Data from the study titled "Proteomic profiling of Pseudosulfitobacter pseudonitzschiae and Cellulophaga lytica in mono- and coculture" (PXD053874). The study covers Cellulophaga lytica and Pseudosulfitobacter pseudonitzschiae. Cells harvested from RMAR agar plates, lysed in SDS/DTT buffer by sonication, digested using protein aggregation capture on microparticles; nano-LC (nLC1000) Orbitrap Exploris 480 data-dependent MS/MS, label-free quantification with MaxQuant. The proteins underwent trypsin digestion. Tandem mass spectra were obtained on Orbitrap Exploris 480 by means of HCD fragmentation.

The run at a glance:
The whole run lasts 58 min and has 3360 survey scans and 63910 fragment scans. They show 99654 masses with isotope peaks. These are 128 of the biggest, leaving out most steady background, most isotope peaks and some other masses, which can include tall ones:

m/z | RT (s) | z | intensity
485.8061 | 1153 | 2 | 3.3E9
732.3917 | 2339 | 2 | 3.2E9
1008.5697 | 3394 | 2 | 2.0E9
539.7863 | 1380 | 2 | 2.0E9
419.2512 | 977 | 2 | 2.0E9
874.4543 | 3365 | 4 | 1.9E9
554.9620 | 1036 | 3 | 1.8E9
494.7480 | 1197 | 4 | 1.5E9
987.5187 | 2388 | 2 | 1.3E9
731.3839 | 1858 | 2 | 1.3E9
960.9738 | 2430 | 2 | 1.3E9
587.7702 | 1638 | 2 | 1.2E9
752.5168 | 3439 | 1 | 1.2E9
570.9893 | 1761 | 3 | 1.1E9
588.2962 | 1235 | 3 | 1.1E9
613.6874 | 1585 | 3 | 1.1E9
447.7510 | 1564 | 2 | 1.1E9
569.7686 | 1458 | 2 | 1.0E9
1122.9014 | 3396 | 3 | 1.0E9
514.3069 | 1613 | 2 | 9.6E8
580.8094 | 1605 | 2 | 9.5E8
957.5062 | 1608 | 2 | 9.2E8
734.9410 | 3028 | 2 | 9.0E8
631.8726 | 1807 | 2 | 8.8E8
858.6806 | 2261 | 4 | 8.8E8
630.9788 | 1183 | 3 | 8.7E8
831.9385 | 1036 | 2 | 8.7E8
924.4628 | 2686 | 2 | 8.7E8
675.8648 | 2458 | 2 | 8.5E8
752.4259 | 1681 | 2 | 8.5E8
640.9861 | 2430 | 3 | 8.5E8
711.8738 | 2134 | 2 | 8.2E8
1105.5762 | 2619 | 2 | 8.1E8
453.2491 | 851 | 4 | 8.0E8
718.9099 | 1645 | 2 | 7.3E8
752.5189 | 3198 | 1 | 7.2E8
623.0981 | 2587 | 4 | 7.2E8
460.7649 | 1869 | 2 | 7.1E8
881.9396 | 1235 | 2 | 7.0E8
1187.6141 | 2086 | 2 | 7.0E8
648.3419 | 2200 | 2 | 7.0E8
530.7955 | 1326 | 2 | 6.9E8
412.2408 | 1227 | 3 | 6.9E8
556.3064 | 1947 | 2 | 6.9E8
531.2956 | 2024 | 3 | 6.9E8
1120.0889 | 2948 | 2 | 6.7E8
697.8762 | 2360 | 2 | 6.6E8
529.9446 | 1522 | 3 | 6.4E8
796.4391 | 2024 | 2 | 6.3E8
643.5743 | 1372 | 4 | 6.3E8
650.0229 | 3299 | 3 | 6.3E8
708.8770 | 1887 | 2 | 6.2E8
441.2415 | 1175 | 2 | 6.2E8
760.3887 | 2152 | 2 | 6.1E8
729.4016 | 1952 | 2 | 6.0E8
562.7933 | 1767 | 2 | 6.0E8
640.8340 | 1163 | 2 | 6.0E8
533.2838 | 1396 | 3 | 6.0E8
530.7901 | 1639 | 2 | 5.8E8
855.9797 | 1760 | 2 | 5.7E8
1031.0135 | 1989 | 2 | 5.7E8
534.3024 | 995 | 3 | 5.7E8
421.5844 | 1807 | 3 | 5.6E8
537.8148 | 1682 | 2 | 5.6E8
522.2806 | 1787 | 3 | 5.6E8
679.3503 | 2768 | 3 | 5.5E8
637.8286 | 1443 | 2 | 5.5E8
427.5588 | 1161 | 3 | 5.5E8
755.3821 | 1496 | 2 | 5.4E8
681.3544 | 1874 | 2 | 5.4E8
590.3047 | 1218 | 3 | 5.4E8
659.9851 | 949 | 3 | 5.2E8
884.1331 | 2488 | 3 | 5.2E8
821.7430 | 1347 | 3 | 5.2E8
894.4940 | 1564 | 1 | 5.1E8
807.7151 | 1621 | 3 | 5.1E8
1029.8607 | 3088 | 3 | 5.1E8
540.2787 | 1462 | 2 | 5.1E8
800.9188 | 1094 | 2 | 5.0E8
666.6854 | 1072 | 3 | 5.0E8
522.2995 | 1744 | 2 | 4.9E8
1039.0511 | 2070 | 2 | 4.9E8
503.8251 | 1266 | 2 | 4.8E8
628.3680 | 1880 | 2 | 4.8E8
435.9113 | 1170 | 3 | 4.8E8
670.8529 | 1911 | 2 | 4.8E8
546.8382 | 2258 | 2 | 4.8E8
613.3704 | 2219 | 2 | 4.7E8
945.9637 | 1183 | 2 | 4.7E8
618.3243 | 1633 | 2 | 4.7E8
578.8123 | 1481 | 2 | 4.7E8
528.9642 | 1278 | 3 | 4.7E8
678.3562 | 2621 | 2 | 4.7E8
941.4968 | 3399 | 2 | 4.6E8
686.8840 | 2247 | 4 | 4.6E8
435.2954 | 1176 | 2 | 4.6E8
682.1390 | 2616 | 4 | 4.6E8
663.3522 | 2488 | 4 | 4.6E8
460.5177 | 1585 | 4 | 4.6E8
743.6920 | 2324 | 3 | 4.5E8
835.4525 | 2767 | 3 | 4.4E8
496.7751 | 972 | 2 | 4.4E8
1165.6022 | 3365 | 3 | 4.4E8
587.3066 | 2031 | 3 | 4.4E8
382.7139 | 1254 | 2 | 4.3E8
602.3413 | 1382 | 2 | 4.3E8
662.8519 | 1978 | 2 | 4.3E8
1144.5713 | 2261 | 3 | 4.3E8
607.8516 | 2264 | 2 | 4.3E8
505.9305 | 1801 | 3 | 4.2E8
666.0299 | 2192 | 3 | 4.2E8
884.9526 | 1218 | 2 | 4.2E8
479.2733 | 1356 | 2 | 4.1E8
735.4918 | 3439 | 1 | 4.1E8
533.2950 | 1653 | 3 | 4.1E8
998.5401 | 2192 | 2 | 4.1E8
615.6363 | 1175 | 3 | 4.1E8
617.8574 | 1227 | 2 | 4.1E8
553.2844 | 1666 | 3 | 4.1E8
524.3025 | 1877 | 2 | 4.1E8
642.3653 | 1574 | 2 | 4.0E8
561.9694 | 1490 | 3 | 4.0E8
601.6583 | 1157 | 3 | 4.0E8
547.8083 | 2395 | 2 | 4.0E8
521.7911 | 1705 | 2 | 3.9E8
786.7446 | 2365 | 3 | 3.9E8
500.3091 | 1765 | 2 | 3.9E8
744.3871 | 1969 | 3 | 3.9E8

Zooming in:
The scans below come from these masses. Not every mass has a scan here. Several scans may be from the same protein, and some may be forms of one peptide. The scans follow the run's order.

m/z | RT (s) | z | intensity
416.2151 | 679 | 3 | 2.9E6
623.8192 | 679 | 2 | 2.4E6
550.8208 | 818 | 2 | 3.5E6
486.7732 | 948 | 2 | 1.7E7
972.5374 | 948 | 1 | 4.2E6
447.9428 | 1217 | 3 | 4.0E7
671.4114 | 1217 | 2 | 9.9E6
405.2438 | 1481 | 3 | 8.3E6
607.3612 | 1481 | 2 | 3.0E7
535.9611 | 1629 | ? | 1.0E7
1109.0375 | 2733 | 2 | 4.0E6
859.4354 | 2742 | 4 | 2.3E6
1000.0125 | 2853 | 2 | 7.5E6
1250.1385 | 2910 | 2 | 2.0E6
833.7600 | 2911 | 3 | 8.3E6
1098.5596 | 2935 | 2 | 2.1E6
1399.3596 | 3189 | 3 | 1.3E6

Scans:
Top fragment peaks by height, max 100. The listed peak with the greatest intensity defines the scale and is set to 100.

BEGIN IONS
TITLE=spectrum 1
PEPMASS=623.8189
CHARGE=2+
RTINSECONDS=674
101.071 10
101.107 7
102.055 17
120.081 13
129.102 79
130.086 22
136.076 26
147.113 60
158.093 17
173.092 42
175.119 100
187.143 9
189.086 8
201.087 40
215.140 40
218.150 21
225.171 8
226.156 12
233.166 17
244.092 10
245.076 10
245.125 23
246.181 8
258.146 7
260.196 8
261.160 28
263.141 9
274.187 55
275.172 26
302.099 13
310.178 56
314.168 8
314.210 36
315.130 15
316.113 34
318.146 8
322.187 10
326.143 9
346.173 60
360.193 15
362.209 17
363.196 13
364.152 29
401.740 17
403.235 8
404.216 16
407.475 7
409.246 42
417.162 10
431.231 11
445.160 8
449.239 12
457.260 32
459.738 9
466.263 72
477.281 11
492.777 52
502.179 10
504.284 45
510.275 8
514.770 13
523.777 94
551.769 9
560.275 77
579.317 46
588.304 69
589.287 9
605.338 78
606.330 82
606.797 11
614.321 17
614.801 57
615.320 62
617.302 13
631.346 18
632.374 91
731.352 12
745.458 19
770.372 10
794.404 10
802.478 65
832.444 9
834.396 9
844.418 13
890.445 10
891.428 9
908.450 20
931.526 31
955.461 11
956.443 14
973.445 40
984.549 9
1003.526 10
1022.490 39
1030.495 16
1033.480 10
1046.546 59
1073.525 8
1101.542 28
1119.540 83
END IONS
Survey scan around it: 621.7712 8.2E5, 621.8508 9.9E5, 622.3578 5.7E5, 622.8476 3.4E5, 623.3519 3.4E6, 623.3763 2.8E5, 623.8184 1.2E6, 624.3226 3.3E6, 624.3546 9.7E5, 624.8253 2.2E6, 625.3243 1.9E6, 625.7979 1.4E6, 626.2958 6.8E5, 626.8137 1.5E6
Putative peptide: AEDEGIKTEVR, 99%
Protein: Branched-chain-amino-acid aminotransferase (Celly_0337, F0RHR3)
Interpreted peaks: y1 = 175.12; y9++ = 523.78; y5 = 632.37; y8++ = 466.26; y10++ = 588.30; y7 = 802.48; y9 = 1046.55; prec-H2O++ = 614.80; y2 = 274.19; y4 = 504.28; a2 = 173.09; b9 = 973.45; b2 = 201.09; b3 = 316.11; y8-H2O++ = 457.26; y8 = 931.53; y6 = 745.46; Imm-E = 102.06; y1-NH3 = 158.09; y7++ = 401.74; b8 = 844.42; y9-H2O++ = 514.77; int DEG = 302.10; a4 = 417.16; b5 = 502.18; b4 = 445.16; y3 = 403.24; Imm-K = 101.11

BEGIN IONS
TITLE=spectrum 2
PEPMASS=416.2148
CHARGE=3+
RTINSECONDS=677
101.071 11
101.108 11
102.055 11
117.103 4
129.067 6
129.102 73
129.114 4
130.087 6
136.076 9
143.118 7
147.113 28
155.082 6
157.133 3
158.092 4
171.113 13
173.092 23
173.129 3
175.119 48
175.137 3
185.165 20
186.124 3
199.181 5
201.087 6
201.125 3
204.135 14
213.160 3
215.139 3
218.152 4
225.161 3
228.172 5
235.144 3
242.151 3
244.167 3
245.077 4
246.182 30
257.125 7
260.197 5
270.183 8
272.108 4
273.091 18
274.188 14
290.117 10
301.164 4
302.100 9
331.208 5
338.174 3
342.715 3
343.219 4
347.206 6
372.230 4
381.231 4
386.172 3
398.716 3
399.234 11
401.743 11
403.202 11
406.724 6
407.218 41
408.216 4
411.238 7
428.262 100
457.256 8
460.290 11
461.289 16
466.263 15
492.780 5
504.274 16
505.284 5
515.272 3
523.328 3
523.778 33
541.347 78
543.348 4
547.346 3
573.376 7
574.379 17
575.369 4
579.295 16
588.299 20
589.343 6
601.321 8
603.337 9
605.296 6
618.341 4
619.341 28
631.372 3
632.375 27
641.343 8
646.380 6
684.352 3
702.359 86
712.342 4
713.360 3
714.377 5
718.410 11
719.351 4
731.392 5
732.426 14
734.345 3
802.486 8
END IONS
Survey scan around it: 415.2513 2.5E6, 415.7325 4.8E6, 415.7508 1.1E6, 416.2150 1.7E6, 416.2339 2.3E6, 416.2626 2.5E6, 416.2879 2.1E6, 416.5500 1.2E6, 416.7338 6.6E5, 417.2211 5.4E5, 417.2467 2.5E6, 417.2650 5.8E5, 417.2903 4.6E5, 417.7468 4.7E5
The same neutral mass as scan 1, in a different charge state and at about the same time. The peaks in common include that scan's y2, y4, y5, y7, y7++, y8++, y9++ and y10++.
Putative peptide: AEDEGIKTEVR, 99%
Protein: Branched-chain-amino-acid aminotransferase (Celly_0337, F0RHR3)
Interpreted peaks: y1 = 175.12; y9++ = 523.78; y5 = 632.38; a2 = 173.09; y10++ = 588.30; y4 = 504.27; y10-H2O++ = 579.30; y8++ = 466.26; y2 = 274.19; y7++ = 401.74; Imm-E = 102.06; Imm-K = 101.11; int DEG = 302.10; y7 = 802.49; y8-H2O++ = 457.26; b2 = 201.09; Imm-R = 129.11; y1-NH3 = 158.09

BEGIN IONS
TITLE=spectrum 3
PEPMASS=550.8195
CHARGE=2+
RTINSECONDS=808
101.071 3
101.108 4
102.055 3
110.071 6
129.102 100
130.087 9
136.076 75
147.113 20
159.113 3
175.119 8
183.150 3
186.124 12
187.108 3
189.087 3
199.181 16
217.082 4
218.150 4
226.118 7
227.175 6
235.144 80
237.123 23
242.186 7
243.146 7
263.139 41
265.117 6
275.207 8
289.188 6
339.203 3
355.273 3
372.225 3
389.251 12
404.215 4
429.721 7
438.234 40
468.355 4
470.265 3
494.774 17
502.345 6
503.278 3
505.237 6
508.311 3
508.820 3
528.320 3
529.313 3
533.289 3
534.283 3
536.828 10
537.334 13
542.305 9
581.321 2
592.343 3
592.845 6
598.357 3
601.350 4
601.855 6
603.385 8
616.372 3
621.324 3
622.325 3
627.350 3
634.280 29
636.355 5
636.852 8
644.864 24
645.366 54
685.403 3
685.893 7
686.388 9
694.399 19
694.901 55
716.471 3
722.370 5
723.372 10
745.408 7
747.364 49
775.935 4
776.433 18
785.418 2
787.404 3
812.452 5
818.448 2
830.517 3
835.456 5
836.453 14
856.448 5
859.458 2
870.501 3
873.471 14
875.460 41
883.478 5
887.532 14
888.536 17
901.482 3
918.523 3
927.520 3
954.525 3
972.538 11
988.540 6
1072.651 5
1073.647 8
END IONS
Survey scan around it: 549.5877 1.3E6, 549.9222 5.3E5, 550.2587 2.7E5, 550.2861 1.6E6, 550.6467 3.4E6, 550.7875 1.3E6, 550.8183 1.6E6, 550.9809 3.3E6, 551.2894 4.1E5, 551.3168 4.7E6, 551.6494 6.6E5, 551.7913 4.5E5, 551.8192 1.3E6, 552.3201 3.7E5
Putative peptide: KVQELVDAAK, 90%
Protein: Branched-chain-amino-acid aminotransferase (Celly_0337, F0RHR3)
Interpreted peaks: y1-H2O = 129.10; y1 = 147.11; y8 = 873.47; y9 = 972.54; y1-NH3 = 130.09; prec-NH3++ = 542.31; y7 = 745.41; y3 = 289.19; b7 = 812.45; y8-NH3 = 856.45; y2 = 218.15; y4 = 404.22; a1 = 101.11; y6 = 616.37; y5 = 503.28; Imm-E = 102.06; Imm-Q = 101.07; b5 = 598.36; b9 = 954.53; b3-NH3 = 339.20

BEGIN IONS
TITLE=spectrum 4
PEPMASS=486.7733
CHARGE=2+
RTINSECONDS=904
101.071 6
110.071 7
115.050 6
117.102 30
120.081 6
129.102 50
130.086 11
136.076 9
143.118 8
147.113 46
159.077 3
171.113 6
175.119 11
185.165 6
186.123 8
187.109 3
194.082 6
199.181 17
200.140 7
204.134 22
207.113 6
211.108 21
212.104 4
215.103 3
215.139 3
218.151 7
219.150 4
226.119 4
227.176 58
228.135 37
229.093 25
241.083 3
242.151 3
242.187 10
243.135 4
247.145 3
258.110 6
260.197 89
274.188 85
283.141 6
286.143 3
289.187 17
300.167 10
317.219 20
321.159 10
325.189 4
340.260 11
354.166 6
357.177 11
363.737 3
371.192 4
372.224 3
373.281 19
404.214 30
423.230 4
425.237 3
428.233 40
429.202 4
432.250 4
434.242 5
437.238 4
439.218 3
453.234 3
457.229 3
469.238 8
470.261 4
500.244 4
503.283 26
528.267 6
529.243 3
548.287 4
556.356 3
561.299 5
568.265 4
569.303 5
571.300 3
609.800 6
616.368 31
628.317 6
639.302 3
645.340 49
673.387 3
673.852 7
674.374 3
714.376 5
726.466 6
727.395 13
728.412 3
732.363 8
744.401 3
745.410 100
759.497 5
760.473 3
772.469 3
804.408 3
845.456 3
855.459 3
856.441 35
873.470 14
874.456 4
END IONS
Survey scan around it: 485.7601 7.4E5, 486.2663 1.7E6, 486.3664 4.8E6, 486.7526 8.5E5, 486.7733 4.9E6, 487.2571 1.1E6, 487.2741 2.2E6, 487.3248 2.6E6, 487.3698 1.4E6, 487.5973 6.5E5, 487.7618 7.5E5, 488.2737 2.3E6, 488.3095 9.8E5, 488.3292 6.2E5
Relative to scan 3, the neutral mass is about 128.09 Da lighter. Shared peaks include scan 3's y1, y2, y3, y4, y5, y6, y7 and y8. Moved by the same mass: that scan's b5 to 470.26 (b4 here).
Putative peptide: VQELVDAAK, 99%
Protein: Branched-chain-amino-acid aminotransferase (Celly_0337, F0RHR3)
Interpreted peaks: y7 = 745.41; y1-H2O = 129.10; y1 = 147.11; y8-H2O++ = 428.23; b2 = 228.14; y8-NH3 = 856.44; y6 = 616.37; y4 = 404.21; y5 = 503.28; b2-NH3 = 211.11; y3 = 289.19; y8 = 873.47; y7-H2O = 727.40; y1-NH3 = 130.09; b3 = 357.18; y2 = 218.15; a2 = 200.14; int DAA = 258.11; Imm-Q = 101.07; b4 = 470.26; y8++ = 437.24; int QEL = 371.19; b4-NH3 = 453.23; int ELVD = 457.23; y8-H2O = 855.46

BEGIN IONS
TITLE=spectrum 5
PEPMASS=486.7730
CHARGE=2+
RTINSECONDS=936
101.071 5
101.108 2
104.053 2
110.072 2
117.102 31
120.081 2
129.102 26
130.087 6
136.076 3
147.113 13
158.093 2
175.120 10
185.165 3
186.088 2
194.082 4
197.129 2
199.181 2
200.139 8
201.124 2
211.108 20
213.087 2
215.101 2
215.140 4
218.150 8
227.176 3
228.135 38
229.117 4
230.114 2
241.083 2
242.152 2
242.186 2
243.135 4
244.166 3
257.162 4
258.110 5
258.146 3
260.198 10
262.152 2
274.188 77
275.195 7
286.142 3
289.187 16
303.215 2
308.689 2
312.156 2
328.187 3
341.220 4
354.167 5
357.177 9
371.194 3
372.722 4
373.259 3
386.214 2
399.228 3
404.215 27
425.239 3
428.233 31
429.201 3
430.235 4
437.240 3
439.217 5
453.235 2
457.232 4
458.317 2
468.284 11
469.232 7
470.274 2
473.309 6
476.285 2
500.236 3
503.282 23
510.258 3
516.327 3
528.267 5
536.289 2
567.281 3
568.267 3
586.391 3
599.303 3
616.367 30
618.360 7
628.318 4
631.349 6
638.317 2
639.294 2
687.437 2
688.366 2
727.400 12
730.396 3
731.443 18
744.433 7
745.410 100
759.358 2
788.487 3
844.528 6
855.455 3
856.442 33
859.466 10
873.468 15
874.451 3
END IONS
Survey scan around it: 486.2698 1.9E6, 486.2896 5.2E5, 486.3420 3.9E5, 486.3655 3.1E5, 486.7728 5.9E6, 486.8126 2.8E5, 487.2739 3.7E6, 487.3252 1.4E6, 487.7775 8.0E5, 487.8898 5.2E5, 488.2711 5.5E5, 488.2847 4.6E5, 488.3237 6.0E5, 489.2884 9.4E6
Same precursor as scan 4. Shared peaks include that scan's y2, y3, y4, y5, y6, y7, y8 and y8++.
Putative peptide: VQELVDAAK, 99%
Protein: Branched-chain-amino-acid aminotransferase (Celly_0337, F0RHR3)
Interpreted peaks: y7 = 745.41; b2 = 228.14; y8-NH3 = 856.44; y8-H2O++ = 428.23; y6 = 616.37; y4 = 404.22; y1-H2O = 129.10; y5 = 503.28; b2-NH3 = 211.11; y3 = 289.19; y8 = 873.47; y1 = 147.11; y7-H2O = 727.40; b3 = 357.18; y2 = 218.15; a2 = 200.14; y1-NH3 = 130.09; int QE = 258.11; Imm-Q = 101.07; int ELVD = 457.23; int EL-CO = 215.14; int EL = 243.14; int QEL = 371.19; y8++ = 437.24; y8-H2O = 855.46; int VDA = 286.14; int LVD = 328.19; int LVDA = 399.23; y2-NH3 = 201.12; b4-NH3 = 453.24; int VD = 215.10; Imm-K = 101.11; y6++ = 308.69; int QE-CO = 230.11

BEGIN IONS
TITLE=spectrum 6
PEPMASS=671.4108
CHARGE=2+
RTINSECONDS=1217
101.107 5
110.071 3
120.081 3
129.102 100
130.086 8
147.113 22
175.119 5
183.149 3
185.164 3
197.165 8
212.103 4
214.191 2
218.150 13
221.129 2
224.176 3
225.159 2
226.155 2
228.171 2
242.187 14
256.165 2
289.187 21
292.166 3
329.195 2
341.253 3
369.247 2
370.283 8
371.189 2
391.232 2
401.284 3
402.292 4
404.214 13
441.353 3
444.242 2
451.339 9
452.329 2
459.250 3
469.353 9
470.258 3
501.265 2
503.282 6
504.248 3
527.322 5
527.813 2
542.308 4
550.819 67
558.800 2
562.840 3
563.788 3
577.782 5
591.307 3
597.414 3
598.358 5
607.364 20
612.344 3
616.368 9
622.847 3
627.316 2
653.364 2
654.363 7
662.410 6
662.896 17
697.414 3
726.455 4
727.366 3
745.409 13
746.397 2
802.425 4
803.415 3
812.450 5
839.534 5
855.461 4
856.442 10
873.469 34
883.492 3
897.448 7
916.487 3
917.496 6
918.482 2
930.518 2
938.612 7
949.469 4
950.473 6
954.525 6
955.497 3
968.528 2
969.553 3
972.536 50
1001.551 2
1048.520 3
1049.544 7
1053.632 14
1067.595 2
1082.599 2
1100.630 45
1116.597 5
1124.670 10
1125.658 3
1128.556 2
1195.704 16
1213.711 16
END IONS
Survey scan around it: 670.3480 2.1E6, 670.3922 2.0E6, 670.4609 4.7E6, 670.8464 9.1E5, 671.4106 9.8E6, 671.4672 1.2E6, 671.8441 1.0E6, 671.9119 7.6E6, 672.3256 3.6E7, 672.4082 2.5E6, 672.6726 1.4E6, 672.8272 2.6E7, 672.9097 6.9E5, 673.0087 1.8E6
Relative to scan 3, this peptide measures about 241.18 Da heavier. The peaks in common include that scan's y2, y3, y4, y5, y6, y7, y8 and y9. Moved by the same mass: scan 3's b5 to 839.53 (b7 here), b7 to 1053.63 (b9 here), b9 to 1195.70 (b11 here).
Putative peptide: KIKVQELVDAAK, 99%
Protein: Branched-chain-amino-acid aminotransferase (Celly_0337, F0RHR3)
Interpreted peaks: y1-H2O = 129.10; y10++ = 550.82; y9 = 972.54; y10 = 1100.63; y8 = 873.47; y1 = 147.11; y3 = 289.19; y11++ = 607.36; prec-NH3++ = 662.90; y11 = 1213.71; b11 = 1195.70; b9 = 1053.63; b2 = 242.19; y2 = 218.15; y7 = 745.41; y4 = 404.21; y8-NH3 = 856.44; b10 = 1124.67; b4-H2O = 451.34; b4 = 469.35; y6 = 616.37; b3 = 370.28; y1-NH3 = 130.09; b8 = 938.61; y5 = 503.28; prec-H2O++ = 662.41; y9-H2O = 954.53; a1 = 101.11; b9++ = 527.32; b11++ = 598.36; b7 = 839.53; y8-H2O = 855.46; b6 = 726.46; y10-NH3++ = 542.31; b10++ = 562.84; b5 = 597.41; b2-H2O = 224.18; a4 = 441.35; int VQEL = 470.26; int IKV = 341.25; a2 = 214.19; b2-NH3 = 225.16; int KV = 228.17; b4-NH3 = 452.33

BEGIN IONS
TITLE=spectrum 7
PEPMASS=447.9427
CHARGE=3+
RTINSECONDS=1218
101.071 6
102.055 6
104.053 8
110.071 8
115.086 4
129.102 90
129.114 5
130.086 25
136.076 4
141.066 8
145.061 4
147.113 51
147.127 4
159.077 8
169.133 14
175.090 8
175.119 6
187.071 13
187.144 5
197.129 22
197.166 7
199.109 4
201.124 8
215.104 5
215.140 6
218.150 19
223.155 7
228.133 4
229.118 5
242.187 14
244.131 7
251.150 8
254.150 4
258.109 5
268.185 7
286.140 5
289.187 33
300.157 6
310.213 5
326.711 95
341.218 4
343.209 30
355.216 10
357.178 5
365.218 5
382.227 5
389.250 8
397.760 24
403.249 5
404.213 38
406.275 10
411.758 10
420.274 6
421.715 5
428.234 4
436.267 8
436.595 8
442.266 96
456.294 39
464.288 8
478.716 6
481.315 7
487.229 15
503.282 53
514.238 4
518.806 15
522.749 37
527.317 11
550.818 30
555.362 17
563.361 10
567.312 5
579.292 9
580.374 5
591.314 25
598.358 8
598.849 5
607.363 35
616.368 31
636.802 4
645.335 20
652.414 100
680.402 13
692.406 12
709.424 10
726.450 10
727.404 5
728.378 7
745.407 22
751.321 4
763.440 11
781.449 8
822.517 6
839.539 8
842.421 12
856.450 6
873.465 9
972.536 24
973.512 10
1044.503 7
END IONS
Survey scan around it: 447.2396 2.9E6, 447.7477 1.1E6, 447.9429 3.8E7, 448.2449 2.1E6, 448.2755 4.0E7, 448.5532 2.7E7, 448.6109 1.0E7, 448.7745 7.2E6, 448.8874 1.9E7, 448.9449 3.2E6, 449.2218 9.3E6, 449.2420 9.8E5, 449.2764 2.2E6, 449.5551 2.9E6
Same neutral mass as scan 6, in a different charge state and at about the same time. Recurring here: that scan's y4, y5, y6, y7, y8, y9, y10++ and y11++.
Putative peptide: KIKVQELVDAAK, 99%
Protein: Branched-chain-amino-acid aminotransferase (Celly_0337, F0RHR3)
Interpreted peaks: prec-NH3+++ = 442.27; y1-H2O = 129.10; y5 = 503.28; y1 = 147.11; y4 = 404.21; y11++ = 607.36; y3 = 289.19; y6 = 616.37; y10++ = 550.82; y1-NH3 = 130.09; y9 = 972.54; y7 = 745.41; y2 = 218.15; b9-NH3++ = 518.81; b2 = 242.19; int DA = 187.07; b9++ = 527.32; b7-NH3++ = 411.76; b6-NH3 = 709.42; b6-NH3++ = 355.22; b6 = 726.45; y8 = 873.47; int DA-CO = 159.08; b11++ = 598.36; b7 = 839.54; y2-NH3 = 201.12; y7-NH3 = 728.38; Imm-E = 102.06; b7-NH3 = 822.52; Imm-Q = 101.07; y8-NH3 = 856.45; b7++ = 420.27; int QE = 258.11; int VDA = 286.14; y11-NH3++ = 598.85; b5-NH3 = 580.37; int VQE = 357.18; int VD = 215.10; y7-H2O = 727.40; y8-H2O++ = 428.23; int VQ = 228.13
Probable second peptide in the scan: SGVPVIPAR, 2+, precursor 448.27. Ions: b2 = 145.06; y1 = 175.12; b3 = 244.13; y3 = 343.21; y4 = 456.29; y5 = 555.36; y6 = 652.41

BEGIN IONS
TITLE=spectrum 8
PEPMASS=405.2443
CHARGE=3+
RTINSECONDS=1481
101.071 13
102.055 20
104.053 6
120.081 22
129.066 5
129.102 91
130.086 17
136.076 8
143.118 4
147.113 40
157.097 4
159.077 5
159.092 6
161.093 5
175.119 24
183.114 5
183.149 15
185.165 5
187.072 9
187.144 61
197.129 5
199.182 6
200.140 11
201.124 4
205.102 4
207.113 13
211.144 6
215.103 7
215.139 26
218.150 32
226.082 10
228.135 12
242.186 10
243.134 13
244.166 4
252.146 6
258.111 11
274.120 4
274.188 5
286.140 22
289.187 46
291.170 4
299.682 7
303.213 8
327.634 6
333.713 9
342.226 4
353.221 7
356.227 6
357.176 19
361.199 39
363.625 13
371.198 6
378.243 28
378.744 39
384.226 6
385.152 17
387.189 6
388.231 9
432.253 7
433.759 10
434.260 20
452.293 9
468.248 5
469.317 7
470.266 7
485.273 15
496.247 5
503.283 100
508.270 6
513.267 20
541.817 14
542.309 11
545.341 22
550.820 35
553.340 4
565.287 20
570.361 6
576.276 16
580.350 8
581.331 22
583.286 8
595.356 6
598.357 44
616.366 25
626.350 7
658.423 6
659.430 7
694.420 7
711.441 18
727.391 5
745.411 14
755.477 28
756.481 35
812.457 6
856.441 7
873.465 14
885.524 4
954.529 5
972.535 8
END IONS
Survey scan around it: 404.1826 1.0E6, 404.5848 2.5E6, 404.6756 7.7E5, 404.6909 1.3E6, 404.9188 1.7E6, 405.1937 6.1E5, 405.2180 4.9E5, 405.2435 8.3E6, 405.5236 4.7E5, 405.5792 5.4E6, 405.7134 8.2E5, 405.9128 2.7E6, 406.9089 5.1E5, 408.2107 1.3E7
Compared with scan 3, the neutral mass is about 113.09 Da heavier. Shared peaks include scan 3's y1, y2, y3, y5, y6, y7, y8 and y9. Shifted by that mass: scan 3's b5 to 711.44 (b6 here).
Putative peptide: IKVQELVDAAK, 99%
Protein: Branched-chain-amino-acid aminotransferase (Celly_0337, F0RHR3)
Interpreted peaks: y5 = 503.28; y1-H2O = 129.10; y3 = 289.19; b5 = 598.36; y1 = 147.11; y10++ = 550.82; y2 = 218.15; y6 = 616.37; int VDA = 286.14; b5-NH3 = 581.33; Imm-E = 102.06; int VQE = 357.18; b6 = 711.44; y1-NH3 = 130.09; y5-H2O = 485.27; y8 = 873.47; y7 = 745.41; y10-H2O++ = 541.82; Imm-Q = 101.07; int DAA = 258.11; y2-H2O = 200.14; y10-NH3++ = 542.31; b2 = 242.19; y9 = 972.54; b5-H2O = 580.35; y8-NH3 = 856.44; b4 = 469.32; b6-NH3 = 694.42; b5++ = 299.68; a5 = 570.36; y5++ = 252.15; y4-NH3 = 387.19; b6++ = 356.23; y9-H2O = 954.53; y2-NH3 = 201.12; b5-NH3++ = 291.17

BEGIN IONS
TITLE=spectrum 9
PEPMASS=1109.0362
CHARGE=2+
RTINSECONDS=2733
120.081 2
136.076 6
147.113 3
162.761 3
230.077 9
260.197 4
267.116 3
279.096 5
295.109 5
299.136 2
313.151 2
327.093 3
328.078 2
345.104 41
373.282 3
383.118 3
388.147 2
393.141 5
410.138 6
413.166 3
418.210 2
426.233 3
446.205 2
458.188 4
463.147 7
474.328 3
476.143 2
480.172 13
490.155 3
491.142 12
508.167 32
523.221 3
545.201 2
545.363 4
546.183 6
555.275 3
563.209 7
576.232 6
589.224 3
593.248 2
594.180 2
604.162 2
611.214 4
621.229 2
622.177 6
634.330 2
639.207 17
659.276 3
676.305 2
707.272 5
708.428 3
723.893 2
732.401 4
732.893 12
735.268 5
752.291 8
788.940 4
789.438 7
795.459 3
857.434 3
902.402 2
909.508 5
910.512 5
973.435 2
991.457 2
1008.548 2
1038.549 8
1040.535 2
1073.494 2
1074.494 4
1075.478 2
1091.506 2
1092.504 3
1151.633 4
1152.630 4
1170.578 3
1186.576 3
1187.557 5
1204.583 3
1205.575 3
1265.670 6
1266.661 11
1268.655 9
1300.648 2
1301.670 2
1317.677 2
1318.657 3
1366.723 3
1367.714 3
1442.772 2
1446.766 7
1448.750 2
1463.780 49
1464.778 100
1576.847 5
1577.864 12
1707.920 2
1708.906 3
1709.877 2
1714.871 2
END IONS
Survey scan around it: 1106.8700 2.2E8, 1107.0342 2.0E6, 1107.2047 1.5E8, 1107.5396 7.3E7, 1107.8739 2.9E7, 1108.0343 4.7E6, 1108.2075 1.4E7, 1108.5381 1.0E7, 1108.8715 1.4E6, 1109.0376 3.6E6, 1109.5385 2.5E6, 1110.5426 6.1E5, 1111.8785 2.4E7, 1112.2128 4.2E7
Putative peptide: DNDYMLPTNLENSYATLLK selected as M+2, 98%
Protein: Branched-chain-amino-acid aminotransferase (Celly_0337, F0RHR3)
Interpreted peaks: y13 isotope = 1464.78; y13 = 1463.78; b3 = 345.10; b4 = 508.17; b5 = 639.21; a4 = 480.17; b4-NH3 = 491.14; y14 isotope = 1577.86; b2 = 230.08; y9 = 1038.55; b6 = 752.29; y14++ isotope = 789.44; b5-NH3 = 622.18; Imm-Y = 136.08; y11 = 1265.67; int DYM = 410.14; int NDY = 393.14; b6-NH3 = 735.27; y14 = 1576.85; int DY = 279.10; y8 isotope = 910.51; y8 = 909.51; int YM = 295.11; y10 isotope = 1152.63; y5 = 545.36; y14++ = 788.94; y2 = 260.20; y10 = 1151.63; a5 = 611.21; y4 = 474.33; y6 = 708.43; y7 = 795.46; y3 = 373.28; int LPTN = 426.23; b4-H2O = 490.16; int YM-CO = 267.12; y1 = 147.11; int PTNLE = 555.28; y12 = 1366.72; int DYML = 523.22; b3-H2O = 327.09; b3-NH3 = 328.08; int PTN = 313.15

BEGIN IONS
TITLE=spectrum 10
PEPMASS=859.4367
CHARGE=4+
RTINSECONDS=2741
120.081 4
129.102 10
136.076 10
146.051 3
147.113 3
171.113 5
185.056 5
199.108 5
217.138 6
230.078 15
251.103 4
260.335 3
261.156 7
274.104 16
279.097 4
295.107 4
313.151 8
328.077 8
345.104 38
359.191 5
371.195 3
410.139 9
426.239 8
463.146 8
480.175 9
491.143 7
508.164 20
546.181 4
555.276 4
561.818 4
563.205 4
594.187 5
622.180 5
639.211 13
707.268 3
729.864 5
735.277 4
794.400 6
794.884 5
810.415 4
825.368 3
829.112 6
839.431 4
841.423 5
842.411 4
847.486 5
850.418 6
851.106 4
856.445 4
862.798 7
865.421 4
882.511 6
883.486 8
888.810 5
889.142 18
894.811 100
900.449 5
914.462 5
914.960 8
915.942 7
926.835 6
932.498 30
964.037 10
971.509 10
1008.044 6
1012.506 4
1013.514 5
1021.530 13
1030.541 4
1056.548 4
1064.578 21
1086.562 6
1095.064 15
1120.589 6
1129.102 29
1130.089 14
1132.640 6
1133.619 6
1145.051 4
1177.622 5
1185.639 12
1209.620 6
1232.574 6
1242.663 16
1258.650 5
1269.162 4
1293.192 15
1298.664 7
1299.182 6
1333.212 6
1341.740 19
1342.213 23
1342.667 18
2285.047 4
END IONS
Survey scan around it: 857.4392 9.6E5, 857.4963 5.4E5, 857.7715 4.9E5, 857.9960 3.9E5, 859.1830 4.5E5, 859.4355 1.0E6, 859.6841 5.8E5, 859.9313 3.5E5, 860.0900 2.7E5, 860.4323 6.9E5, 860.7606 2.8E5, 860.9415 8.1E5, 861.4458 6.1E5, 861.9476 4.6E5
Putative peptide: DNDYMLPTNLENSYATLLKDRITSIQYNK selected as M+1, 90%
Protein: Branched-chain-amino-acid aminotransferase (Celly_0337, F0RHR3)
Interpreted peaks: y23+++ = 894.81; b3 = 345.10; y24+++ = 932.50; y19++ = 1129.10; y18++ = 1064.58; b4 = 508.16; y21++ = 1242.66; b2 = 230.08; y22++ = 1293.19; b5 = 639.21; y20++ = 1185.64; Imm-Y = 136.08; y1-H2O = 129.10; y16++ = 964.04; a4 = 480.18; int DYM = 410.14; int PTN = 313.15; b3-NH3 = 328.08; int LPTN = 426.24; b4-NH3 = 491.14; y2 = 261.16; y15++ = 882.51; y19-NH3++ = 1120.59; y23-NH3++ = 1333.21; int PT-CO = 171.11; int PT = 199.11; b5-NH3 = 622.18; y9++ = 561.82; int DY = 279.10; b6-NH3 = 735.28; int PTNLE = 555.28; y26+++ = 1030.54; int SY = 251.10; y1 = 147.11

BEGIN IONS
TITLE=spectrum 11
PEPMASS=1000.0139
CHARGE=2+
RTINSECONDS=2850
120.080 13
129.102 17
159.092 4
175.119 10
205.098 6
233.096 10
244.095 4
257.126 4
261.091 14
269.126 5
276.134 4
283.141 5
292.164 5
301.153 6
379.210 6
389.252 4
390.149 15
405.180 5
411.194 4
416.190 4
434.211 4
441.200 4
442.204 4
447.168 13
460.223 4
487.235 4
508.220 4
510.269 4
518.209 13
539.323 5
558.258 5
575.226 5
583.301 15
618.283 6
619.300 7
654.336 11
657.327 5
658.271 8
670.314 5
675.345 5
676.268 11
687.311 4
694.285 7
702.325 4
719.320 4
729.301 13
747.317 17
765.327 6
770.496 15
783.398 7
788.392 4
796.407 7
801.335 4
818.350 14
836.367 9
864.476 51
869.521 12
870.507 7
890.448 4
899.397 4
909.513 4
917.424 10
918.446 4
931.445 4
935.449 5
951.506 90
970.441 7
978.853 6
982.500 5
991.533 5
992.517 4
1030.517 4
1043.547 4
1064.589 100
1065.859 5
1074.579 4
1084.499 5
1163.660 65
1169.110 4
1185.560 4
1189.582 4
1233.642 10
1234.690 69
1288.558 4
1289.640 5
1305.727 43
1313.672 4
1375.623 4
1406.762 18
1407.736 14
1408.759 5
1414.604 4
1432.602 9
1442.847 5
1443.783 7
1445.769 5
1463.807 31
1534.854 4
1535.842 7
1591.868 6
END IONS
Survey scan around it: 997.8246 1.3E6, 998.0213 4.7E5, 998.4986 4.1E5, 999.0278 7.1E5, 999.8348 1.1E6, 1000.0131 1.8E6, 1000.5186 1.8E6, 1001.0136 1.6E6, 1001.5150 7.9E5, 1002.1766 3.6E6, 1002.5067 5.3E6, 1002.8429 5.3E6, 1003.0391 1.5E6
Putative peptide: EMFGAGTAAVISPIAGFGFR, 99%
Protein: Branched-chain-amino-acid aminotransferase (Celly_0337, F0RHR3)
Interpreted peaks: y10 = 1064.59; y9 = 951.51; y12 = 1234.69; y11 = 1163.66; y8 = 864.48; y13 = 1305.73; y15 = 1463.81; y14 = 1406.76; b8-H2O = 747.32; b3-H2O = 390.15; y5 = 583.30; b9-H2O = 818.35; b2 = 261.09; Imm-F = 120.08; b4-H2O = 447.17; b5-H2O = 518.21; y6 = 654.34; b7-H2O = 676.27; a2 = 233.10; y1 = 175.12; b10-H2O = 917.42; b9 = 836.37; b7 = 694.29; b8 = 765.33; y17 = 1591.87; int AGTA = 301.15; y3 = 379.21; int FG = 205.10; b6-H2O = 575.23; int FGA = 276.13; y16 = 1534.85; b11-H2O = 1030.52

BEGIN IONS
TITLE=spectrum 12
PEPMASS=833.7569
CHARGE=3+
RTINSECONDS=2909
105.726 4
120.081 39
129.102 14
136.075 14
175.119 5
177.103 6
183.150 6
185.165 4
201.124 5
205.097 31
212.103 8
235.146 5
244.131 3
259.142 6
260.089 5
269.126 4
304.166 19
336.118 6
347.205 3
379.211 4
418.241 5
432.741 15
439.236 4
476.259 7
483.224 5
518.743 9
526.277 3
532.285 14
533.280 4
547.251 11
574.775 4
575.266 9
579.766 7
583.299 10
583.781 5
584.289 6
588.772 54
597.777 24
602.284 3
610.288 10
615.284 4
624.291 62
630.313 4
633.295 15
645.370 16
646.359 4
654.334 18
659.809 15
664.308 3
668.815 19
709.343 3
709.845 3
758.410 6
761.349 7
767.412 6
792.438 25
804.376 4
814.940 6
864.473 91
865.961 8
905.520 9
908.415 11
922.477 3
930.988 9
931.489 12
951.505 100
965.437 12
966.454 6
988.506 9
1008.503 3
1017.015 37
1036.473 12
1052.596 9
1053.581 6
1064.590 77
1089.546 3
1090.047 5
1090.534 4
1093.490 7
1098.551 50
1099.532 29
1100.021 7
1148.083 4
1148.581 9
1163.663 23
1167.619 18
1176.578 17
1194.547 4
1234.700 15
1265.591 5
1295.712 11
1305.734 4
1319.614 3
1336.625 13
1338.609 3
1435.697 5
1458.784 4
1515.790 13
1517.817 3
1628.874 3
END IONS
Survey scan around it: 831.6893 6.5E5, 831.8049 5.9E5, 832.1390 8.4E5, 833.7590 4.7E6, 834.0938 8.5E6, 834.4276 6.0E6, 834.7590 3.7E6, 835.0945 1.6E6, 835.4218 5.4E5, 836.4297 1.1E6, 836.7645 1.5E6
Against scan 11, this peptide measures about 500.24 Da heavier. Shared peaks include scan 11's y5, y6, y8, y9, y10, y11, y12 and y13. Moved by the same mass: scan 11's b7 to 1194.55 (b12 here), b9 to 1336.63 (b14 here).
Putative peptide: DGSLKEMFGAGTAAVISPIAGFGFR, 90%
Protein: Branched-chain-amino-acid aminotransferase (Celly_0337, F0RHR3)
Interpreted peaks: y9 = 951.51; y8 = 864.47; y10 = 1064.59; b13-H2O++ = 624.29; b12-H2O++ = 588.77; Imm-F = 120.08; int FG = 205.10; b12++ = 597.78; y11 = 1163.66; b14++ = 668.82; y6 = 654.33; b13++ = 633.30; y12 = 1234.70; y8++ = 432.74; b14-H2O++ = 659.81; b14 = 1336.63; b9 = 965.44; b10 = 1036.47; b8 = 908.42; b11++ = 547.25; y5 = 583.30; b10++ = 518.74; b7 = 761.35; b11 = 1093.49; y9++ = 476.26; int FG-CO = 177.10; y7 = 767.41; b15 = 1435.70; y1 = 175.12; b23++ isotope = 1090.05; int SL = 201.12; b13 = 1265.59; b9++ = 483.22; b3 = 260.09; b6 = 630.31; y13 = 1305.73; y3 = 379.21; b12 = 1194.55; b15-NH3++ = 709.85; b23++ = 1089.55; y16-NH3 = 1517.82; y4 = 526.28; int TAA = 244.13; b14-NH3 = 1319.61; b15-H2O++ = 709.34

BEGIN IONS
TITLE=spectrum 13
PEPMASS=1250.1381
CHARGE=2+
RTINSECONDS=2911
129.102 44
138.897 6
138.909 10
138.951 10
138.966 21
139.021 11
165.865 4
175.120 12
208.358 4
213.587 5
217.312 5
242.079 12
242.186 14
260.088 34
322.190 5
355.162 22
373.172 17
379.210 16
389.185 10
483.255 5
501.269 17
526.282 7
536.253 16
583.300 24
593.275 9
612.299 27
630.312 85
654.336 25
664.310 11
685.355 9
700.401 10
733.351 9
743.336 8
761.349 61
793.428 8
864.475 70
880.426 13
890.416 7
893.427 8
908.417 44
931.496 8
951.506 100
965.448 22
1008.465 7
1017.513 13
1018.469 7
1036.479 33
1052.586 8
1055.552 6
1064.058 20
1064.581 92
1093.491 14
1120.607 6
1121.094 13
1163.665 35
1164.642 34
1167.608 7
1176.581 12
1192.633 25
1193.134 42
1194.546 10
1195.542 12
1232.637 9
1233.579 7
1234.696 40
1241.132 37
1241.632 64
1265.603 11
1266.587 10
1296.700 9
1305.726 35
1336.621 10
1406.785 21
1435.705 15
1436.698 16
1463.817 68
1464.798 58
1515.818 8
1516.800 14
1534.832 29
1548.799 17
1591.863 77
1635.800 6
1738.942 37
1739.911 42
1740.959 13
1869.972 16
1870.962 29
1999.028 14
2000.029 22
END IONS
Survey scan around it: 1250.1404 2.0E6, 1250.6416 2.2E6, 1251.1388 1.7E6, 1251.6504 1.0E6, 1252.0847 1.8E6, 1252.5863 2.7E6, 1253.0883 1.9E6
Same neutral mass as scan 12, in a different charge state and at about the same time. Shared peaks include that scan's y5, y6, y8, y9, y10, y11, y12 and y13.
Putative peptide: DGSLKEMFGAGTAAVISPIAGFGFR, 99%
Protein: Branched-chain-amino-acid aminotransferase (Celly_0337, F0RHR3)
Interpreted peaks: y9 = 951.51; y10 = 1064.58; b6 = 630.31; y17 = 1591.86; y8 = 864.48; y15 = 1463.82; prec-NH3++ = 1241.63; b7 = 761.35; b8 = 908.42; y24++ isotope = 1193.13; y12 = 1234.70; prec-H2O++ = 1241.13; y18 = 1738.94; y13 = 1305.73; y11 = 1163.67; b3 = 260.09; b10 = 1036.48; y19 isotope = 1870.96; y16 = 1534.83; b6-H2O = 612.30; y6 = 654.34; y24++ = 1192.63; y5 = 583.30; b4-H2O = 355.16; b9 = 965.45; y20 isotope = 2000.03; y14 = 1406.79; y21++ = 1064.06; b4 = 373.17; b5 = 501.27; b16 = 1548.80; y3 = 379.21; b15 isotope = 1436.70; y19 = 1869.97; int KEMF = 536.25; b15 = 1435.71; b11 = 1093.49; y20 = 1999.03; int LK = 242.19; y16-H2O = 1516.80; a8 = 880.43; y1 = 175.12; b12 isotope = 1195.54; b3-H2O = 242.08; b13 = 1265.60; b14 = 1336.62; b12 = 1194.55; int KEM = 389.19; b7-H2O = 743.34; b10-H2O = 1018.47; b8-H2O = 890.42; y4 = 526.28; b17 = 1635.80; y22++ = 1120.61; y21-NH3++ = 1055.55; b5-H2O = 483.26; y2 = 322.19

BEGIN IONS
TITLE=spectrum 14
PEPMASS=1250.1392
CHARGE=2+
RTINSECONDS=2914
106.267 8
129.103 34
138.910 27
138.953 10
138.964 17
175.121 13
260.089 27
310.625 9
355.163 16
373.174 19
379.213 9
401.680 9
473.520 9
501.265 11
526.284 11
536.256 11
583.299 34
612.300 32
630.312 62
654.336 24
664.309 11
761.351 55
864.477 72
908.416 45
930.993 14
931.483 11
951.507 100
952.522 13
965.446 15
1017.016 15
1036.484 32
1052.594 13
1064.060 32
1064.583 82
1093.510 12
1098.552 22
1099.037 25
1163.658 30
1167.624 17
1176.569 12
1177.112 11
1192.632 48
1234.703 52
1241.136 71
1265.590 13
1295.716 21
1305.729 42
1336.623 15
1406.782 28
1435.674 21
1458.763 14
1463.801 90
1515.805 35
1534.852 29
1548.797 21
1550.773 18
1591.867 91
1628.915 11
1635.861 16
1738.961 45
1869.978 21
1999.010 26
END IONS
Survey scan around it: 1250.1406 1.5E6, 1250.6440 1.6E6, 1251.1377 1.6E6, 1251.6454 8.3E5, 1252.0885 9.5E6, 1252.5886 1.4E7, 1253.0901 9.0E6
The same precursor as scan 13 and at about the same time. Shared peaks include scan 13's y15, y16, y17, y18, y19, y20, y21++ and y24++.
Putative peptide: DGSLKEMFGAGTAAVISPIAGFGFR, 99%
Protein: Branched-chain-amino-acid aminotransferase (Celly_0337, F0RHR3)
Interpreted peaks: y9 = 951.51; y17 = 1591.87; y15 = 1463.80; y10 = 1064.58; y8 = 864.48; prec-H2O++ = 1241.14; b6 = 630.31; b7 = 761.35; y12 = 1234.70; y24++ = 1192.63; y18 = 1738.96; b8 = 908.42; y13 = 1305.73; y5 = 583.30; y21++ = 1064.06; b6-H2O = 612.30; b10 = 1036.48; y11 = 1163.66; y16 = 1534.85; y14 = 1406.78; b3 = 260.09; y20 = 1999.01; y6 = 654.34; b16 = 1548.80; y19 = 1869.98; b15 = 1435.67; b4 = 373.17; b4-H2O = 355.16; b9 = 965.45; b14 = 1336.62; y1 = 175.12; b13 = 1265.59; b11 = 1093.51; int KEMF = 536.26; y4 = 526.28; b5 = 501.27; y3 = 379.21

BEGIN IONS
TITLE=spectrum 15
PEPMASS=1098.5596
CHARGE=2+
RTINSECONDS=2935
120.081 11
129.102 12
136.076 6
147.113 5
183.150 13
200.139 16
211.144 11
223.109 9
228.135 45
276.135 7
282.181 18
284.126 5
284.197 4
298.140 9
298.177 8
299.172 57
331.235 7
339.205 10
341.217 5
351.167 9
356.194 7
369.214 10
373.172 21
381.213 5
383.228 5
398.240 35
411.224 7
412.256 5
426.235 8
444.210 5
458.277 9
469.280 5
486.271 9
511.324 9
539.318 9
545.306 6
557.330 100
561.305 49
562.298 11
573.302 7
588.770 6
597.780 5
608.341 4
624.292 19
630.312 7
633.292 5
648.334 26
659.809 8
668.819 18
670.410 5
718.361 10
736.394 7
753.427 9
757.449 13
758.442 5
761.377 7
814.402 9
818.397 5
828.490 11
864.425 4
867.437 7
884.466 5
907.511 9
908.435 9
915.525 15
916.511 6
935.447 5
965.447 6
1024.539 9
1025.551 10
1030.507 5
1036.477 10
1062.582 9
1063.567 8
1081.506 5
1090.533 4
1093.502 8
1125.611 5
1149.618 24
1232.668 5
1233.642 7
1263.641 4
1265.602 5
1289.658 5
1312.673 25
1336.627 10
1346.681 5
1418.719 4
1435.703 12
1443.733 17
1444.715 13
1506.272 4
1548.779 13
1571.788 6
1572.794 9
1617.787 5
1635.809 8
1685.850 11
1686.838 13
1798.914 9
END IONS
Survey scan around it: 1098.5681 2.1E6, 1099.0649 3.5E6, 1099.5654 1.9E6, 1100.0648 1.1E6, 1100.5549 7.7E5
Compared with scan 12, the neutral mass is about 303.14 Da lighter. Recurring here: scan 12's b10, b11, b12++, b13, b13++, b14, b14++ and b15.
Putative peptide: DGSLKEMFGAGTAAVISPIAGFG, 99%
Protein: Branched-chain-amino-acid aminotransferase (Celly_0337, F0RHR3)
Interpreted peaks: y6 = 561.31; y7 = 648.33; b4 = 373.17; b13-H2O++ = 624.29; int PIA = 282.18; b14++ = 668.82; b16 = 1548.78; b15 = 1435.70; Imm-F = 120.08; b14 = 1336.63; b10 = 1036.48; b15++ = 718.36; int SPIA = 369.21; int PIAG = 339.21; y4 = 351.17; y2 = 223.11; int PIAGF = 486.27; b8 = 908.44; b11 = 1093.50; b17 = 1635.81; int ISP = 298.18; b14-H2O++ = 659.81; int FGA = 276.14; b6 = 630.31; b9 = 965.45; b12-H2O++ = 588.77; b13++ = 633.29; b12++ = 597.78; b17-H2O = 1617.79; b13 = 1265.60; b17++ = 818.40; int AVI = 284.20

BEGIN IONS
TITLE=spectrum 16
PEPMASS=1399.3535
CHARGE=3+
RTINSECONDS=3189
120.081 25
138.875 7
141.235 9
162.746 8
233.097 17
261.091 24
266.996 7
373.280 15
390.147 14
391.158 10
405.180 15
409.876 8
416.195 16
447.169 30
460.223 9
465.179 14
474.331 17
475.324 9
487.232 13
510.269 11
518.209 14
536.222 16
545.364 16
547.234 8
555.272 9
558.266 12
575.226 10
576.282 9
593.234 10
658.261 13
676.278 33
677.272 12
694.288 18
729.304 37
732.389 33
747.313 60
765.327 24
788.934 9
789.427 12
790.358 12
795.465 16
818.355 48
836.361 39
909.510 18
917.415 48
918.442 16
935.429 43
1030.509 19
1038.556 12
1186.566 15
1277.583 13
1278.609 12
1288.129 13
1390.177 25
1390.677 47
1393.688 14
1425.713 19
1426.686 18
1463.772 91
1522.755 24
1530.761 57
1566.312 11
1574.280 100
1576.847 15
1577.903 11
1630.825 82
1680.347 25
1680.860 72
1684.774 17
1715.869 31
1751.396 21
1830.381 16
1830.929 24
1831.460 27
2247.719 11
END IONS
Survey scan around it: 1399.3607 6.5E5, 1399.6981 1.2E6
Putative peptide: EMFGAGTAAVISPIAGFGFRDNDYMLPTNLENSYATLLK selected as M+1, 99%
Protein: Branched-chain-amino-acid aminotransferase (Celly_0337, F0RHR3)
Interpreted peaks: y28++ = 1574.28; y13 = 1463.77; y29++ = 1630.83; y30++ isotope = 1680.86; b8-H2O = 747.31; y27++ = 1530.76; b9-H2O = 818.36; b10-H2O = 917.42; y24++ isotope = 1390.68; b10 = 935.43; b9 = 836.36; y13++ = 732.39; b7-H2O = 676.28; y31++ = 1715.87; b4-H2O = 447.17; Imm-F = 120.08; y30++ = 1680.35; y24++ = 1390.18; b2 = 261.09; b8 = 765.33; y32++ = 1751.40; b11-H2O = 1030.51; y25++ = 1425.71; y8 = 909.51; b7 = 694.29; y4 = 474.33; a2 = 233.10; y7 = 795.47; b5 = 536.22; y5 = 545.36; y14 = 1576.85; y3 = 373.28; b3-H2O = 390.15; b5-H2O = 518.21; b4 = 465.18; y22++ = 1288.13; y9 = 1038.56; b6-H2O = 575.23; b6 = 593.23; y14++ = 788.93

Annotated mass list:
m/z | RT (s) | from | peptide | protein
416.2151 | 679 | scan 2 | AEDEGIKTEVR | Branched-chain-amino-acid aminotransferase (F0RHR3)
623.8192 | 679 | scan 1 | AEDEGIKTEVR | Branched-chain-amino-acid aminotransferase (F0RHR3)
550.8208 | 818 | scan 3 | KVQELVDAAK | Branched-chain-amino-acid aminotransferase (F0RHR3)
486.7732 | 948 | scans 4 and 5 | VQELVDAAK | Branched-chain-amino-acid aminotransferase (F0RHR3)
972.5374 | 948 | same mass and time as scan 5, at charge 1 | VQELVDAAK | Branched-chain-amino-acid aminotransferase (F0RHR3)
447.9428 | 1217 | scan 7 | KIKVQELVDAAK | Branched-chain-amino-acid aminotransferase (F0RHR3)
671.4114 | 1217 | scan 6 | KIKVQELVDAAK | Branched-chain-amino-acid aminotransferase (F0RHR3)
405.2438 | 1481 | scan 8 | IKVQELVDAAK | Branched-chain-amino-acid aminotransferase (F0RHR3)
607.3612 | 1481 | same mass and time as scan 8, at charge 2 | IKVQELVDAAK | Branched-chain-amino-acid aminotransferase (F0RHR3)
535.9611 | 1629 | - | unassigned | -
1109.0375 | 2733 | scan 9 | DNDYMLPTNLENSYATLLK selected as M+2 | Branched-chain-amino-acid aminotransferase (F0RHR3)
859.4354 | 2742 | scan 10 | DNDYMLPTNLENSYATLLKDRITSIQYNK selected as M+1 | Branched-chain-amino-acid aminotransferase (F0RHR3)
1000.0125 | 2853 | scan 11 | EMFGAGTAAVISPIAGFGFR | Branched-chain-amino-acid aminotransferase (F0RHR3)
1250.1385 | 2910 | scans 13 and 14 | DGSLKEMFGAGTAAVISPIAGFGFR | Branched-chain-amino-acid aminotransferase (F0RHR3)
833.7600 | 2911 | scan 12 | DGSLKEMFGAGTAAVISPIAGFGFR | Branched-chain-amino-acid aminotransferase (F0RHR3)
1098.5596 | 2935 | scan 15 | DGSLKEMFGAGTAAVISPIAGFG | Branched-chain-amino-acid aminotransferase (F0RHR3)
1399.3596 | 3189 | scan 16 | EMFGAGTAAVISPIAGFGFRDNDYMLPTNLENSYATLLK selected as M+1 | Branched-chain-amino-acid aminotransferase (F0RHR3)

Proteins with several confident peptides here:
- Scans 1, 2, 3, 4, 5, 6, 7, 8, 9, 10, 11, 12, 13, 14, 15 and 16: 11 peptides of Branched-chain-amino-acid aminotransferase (Celly_0337, F0RHR3). These scans cover residues 268-344 of its 356 residues.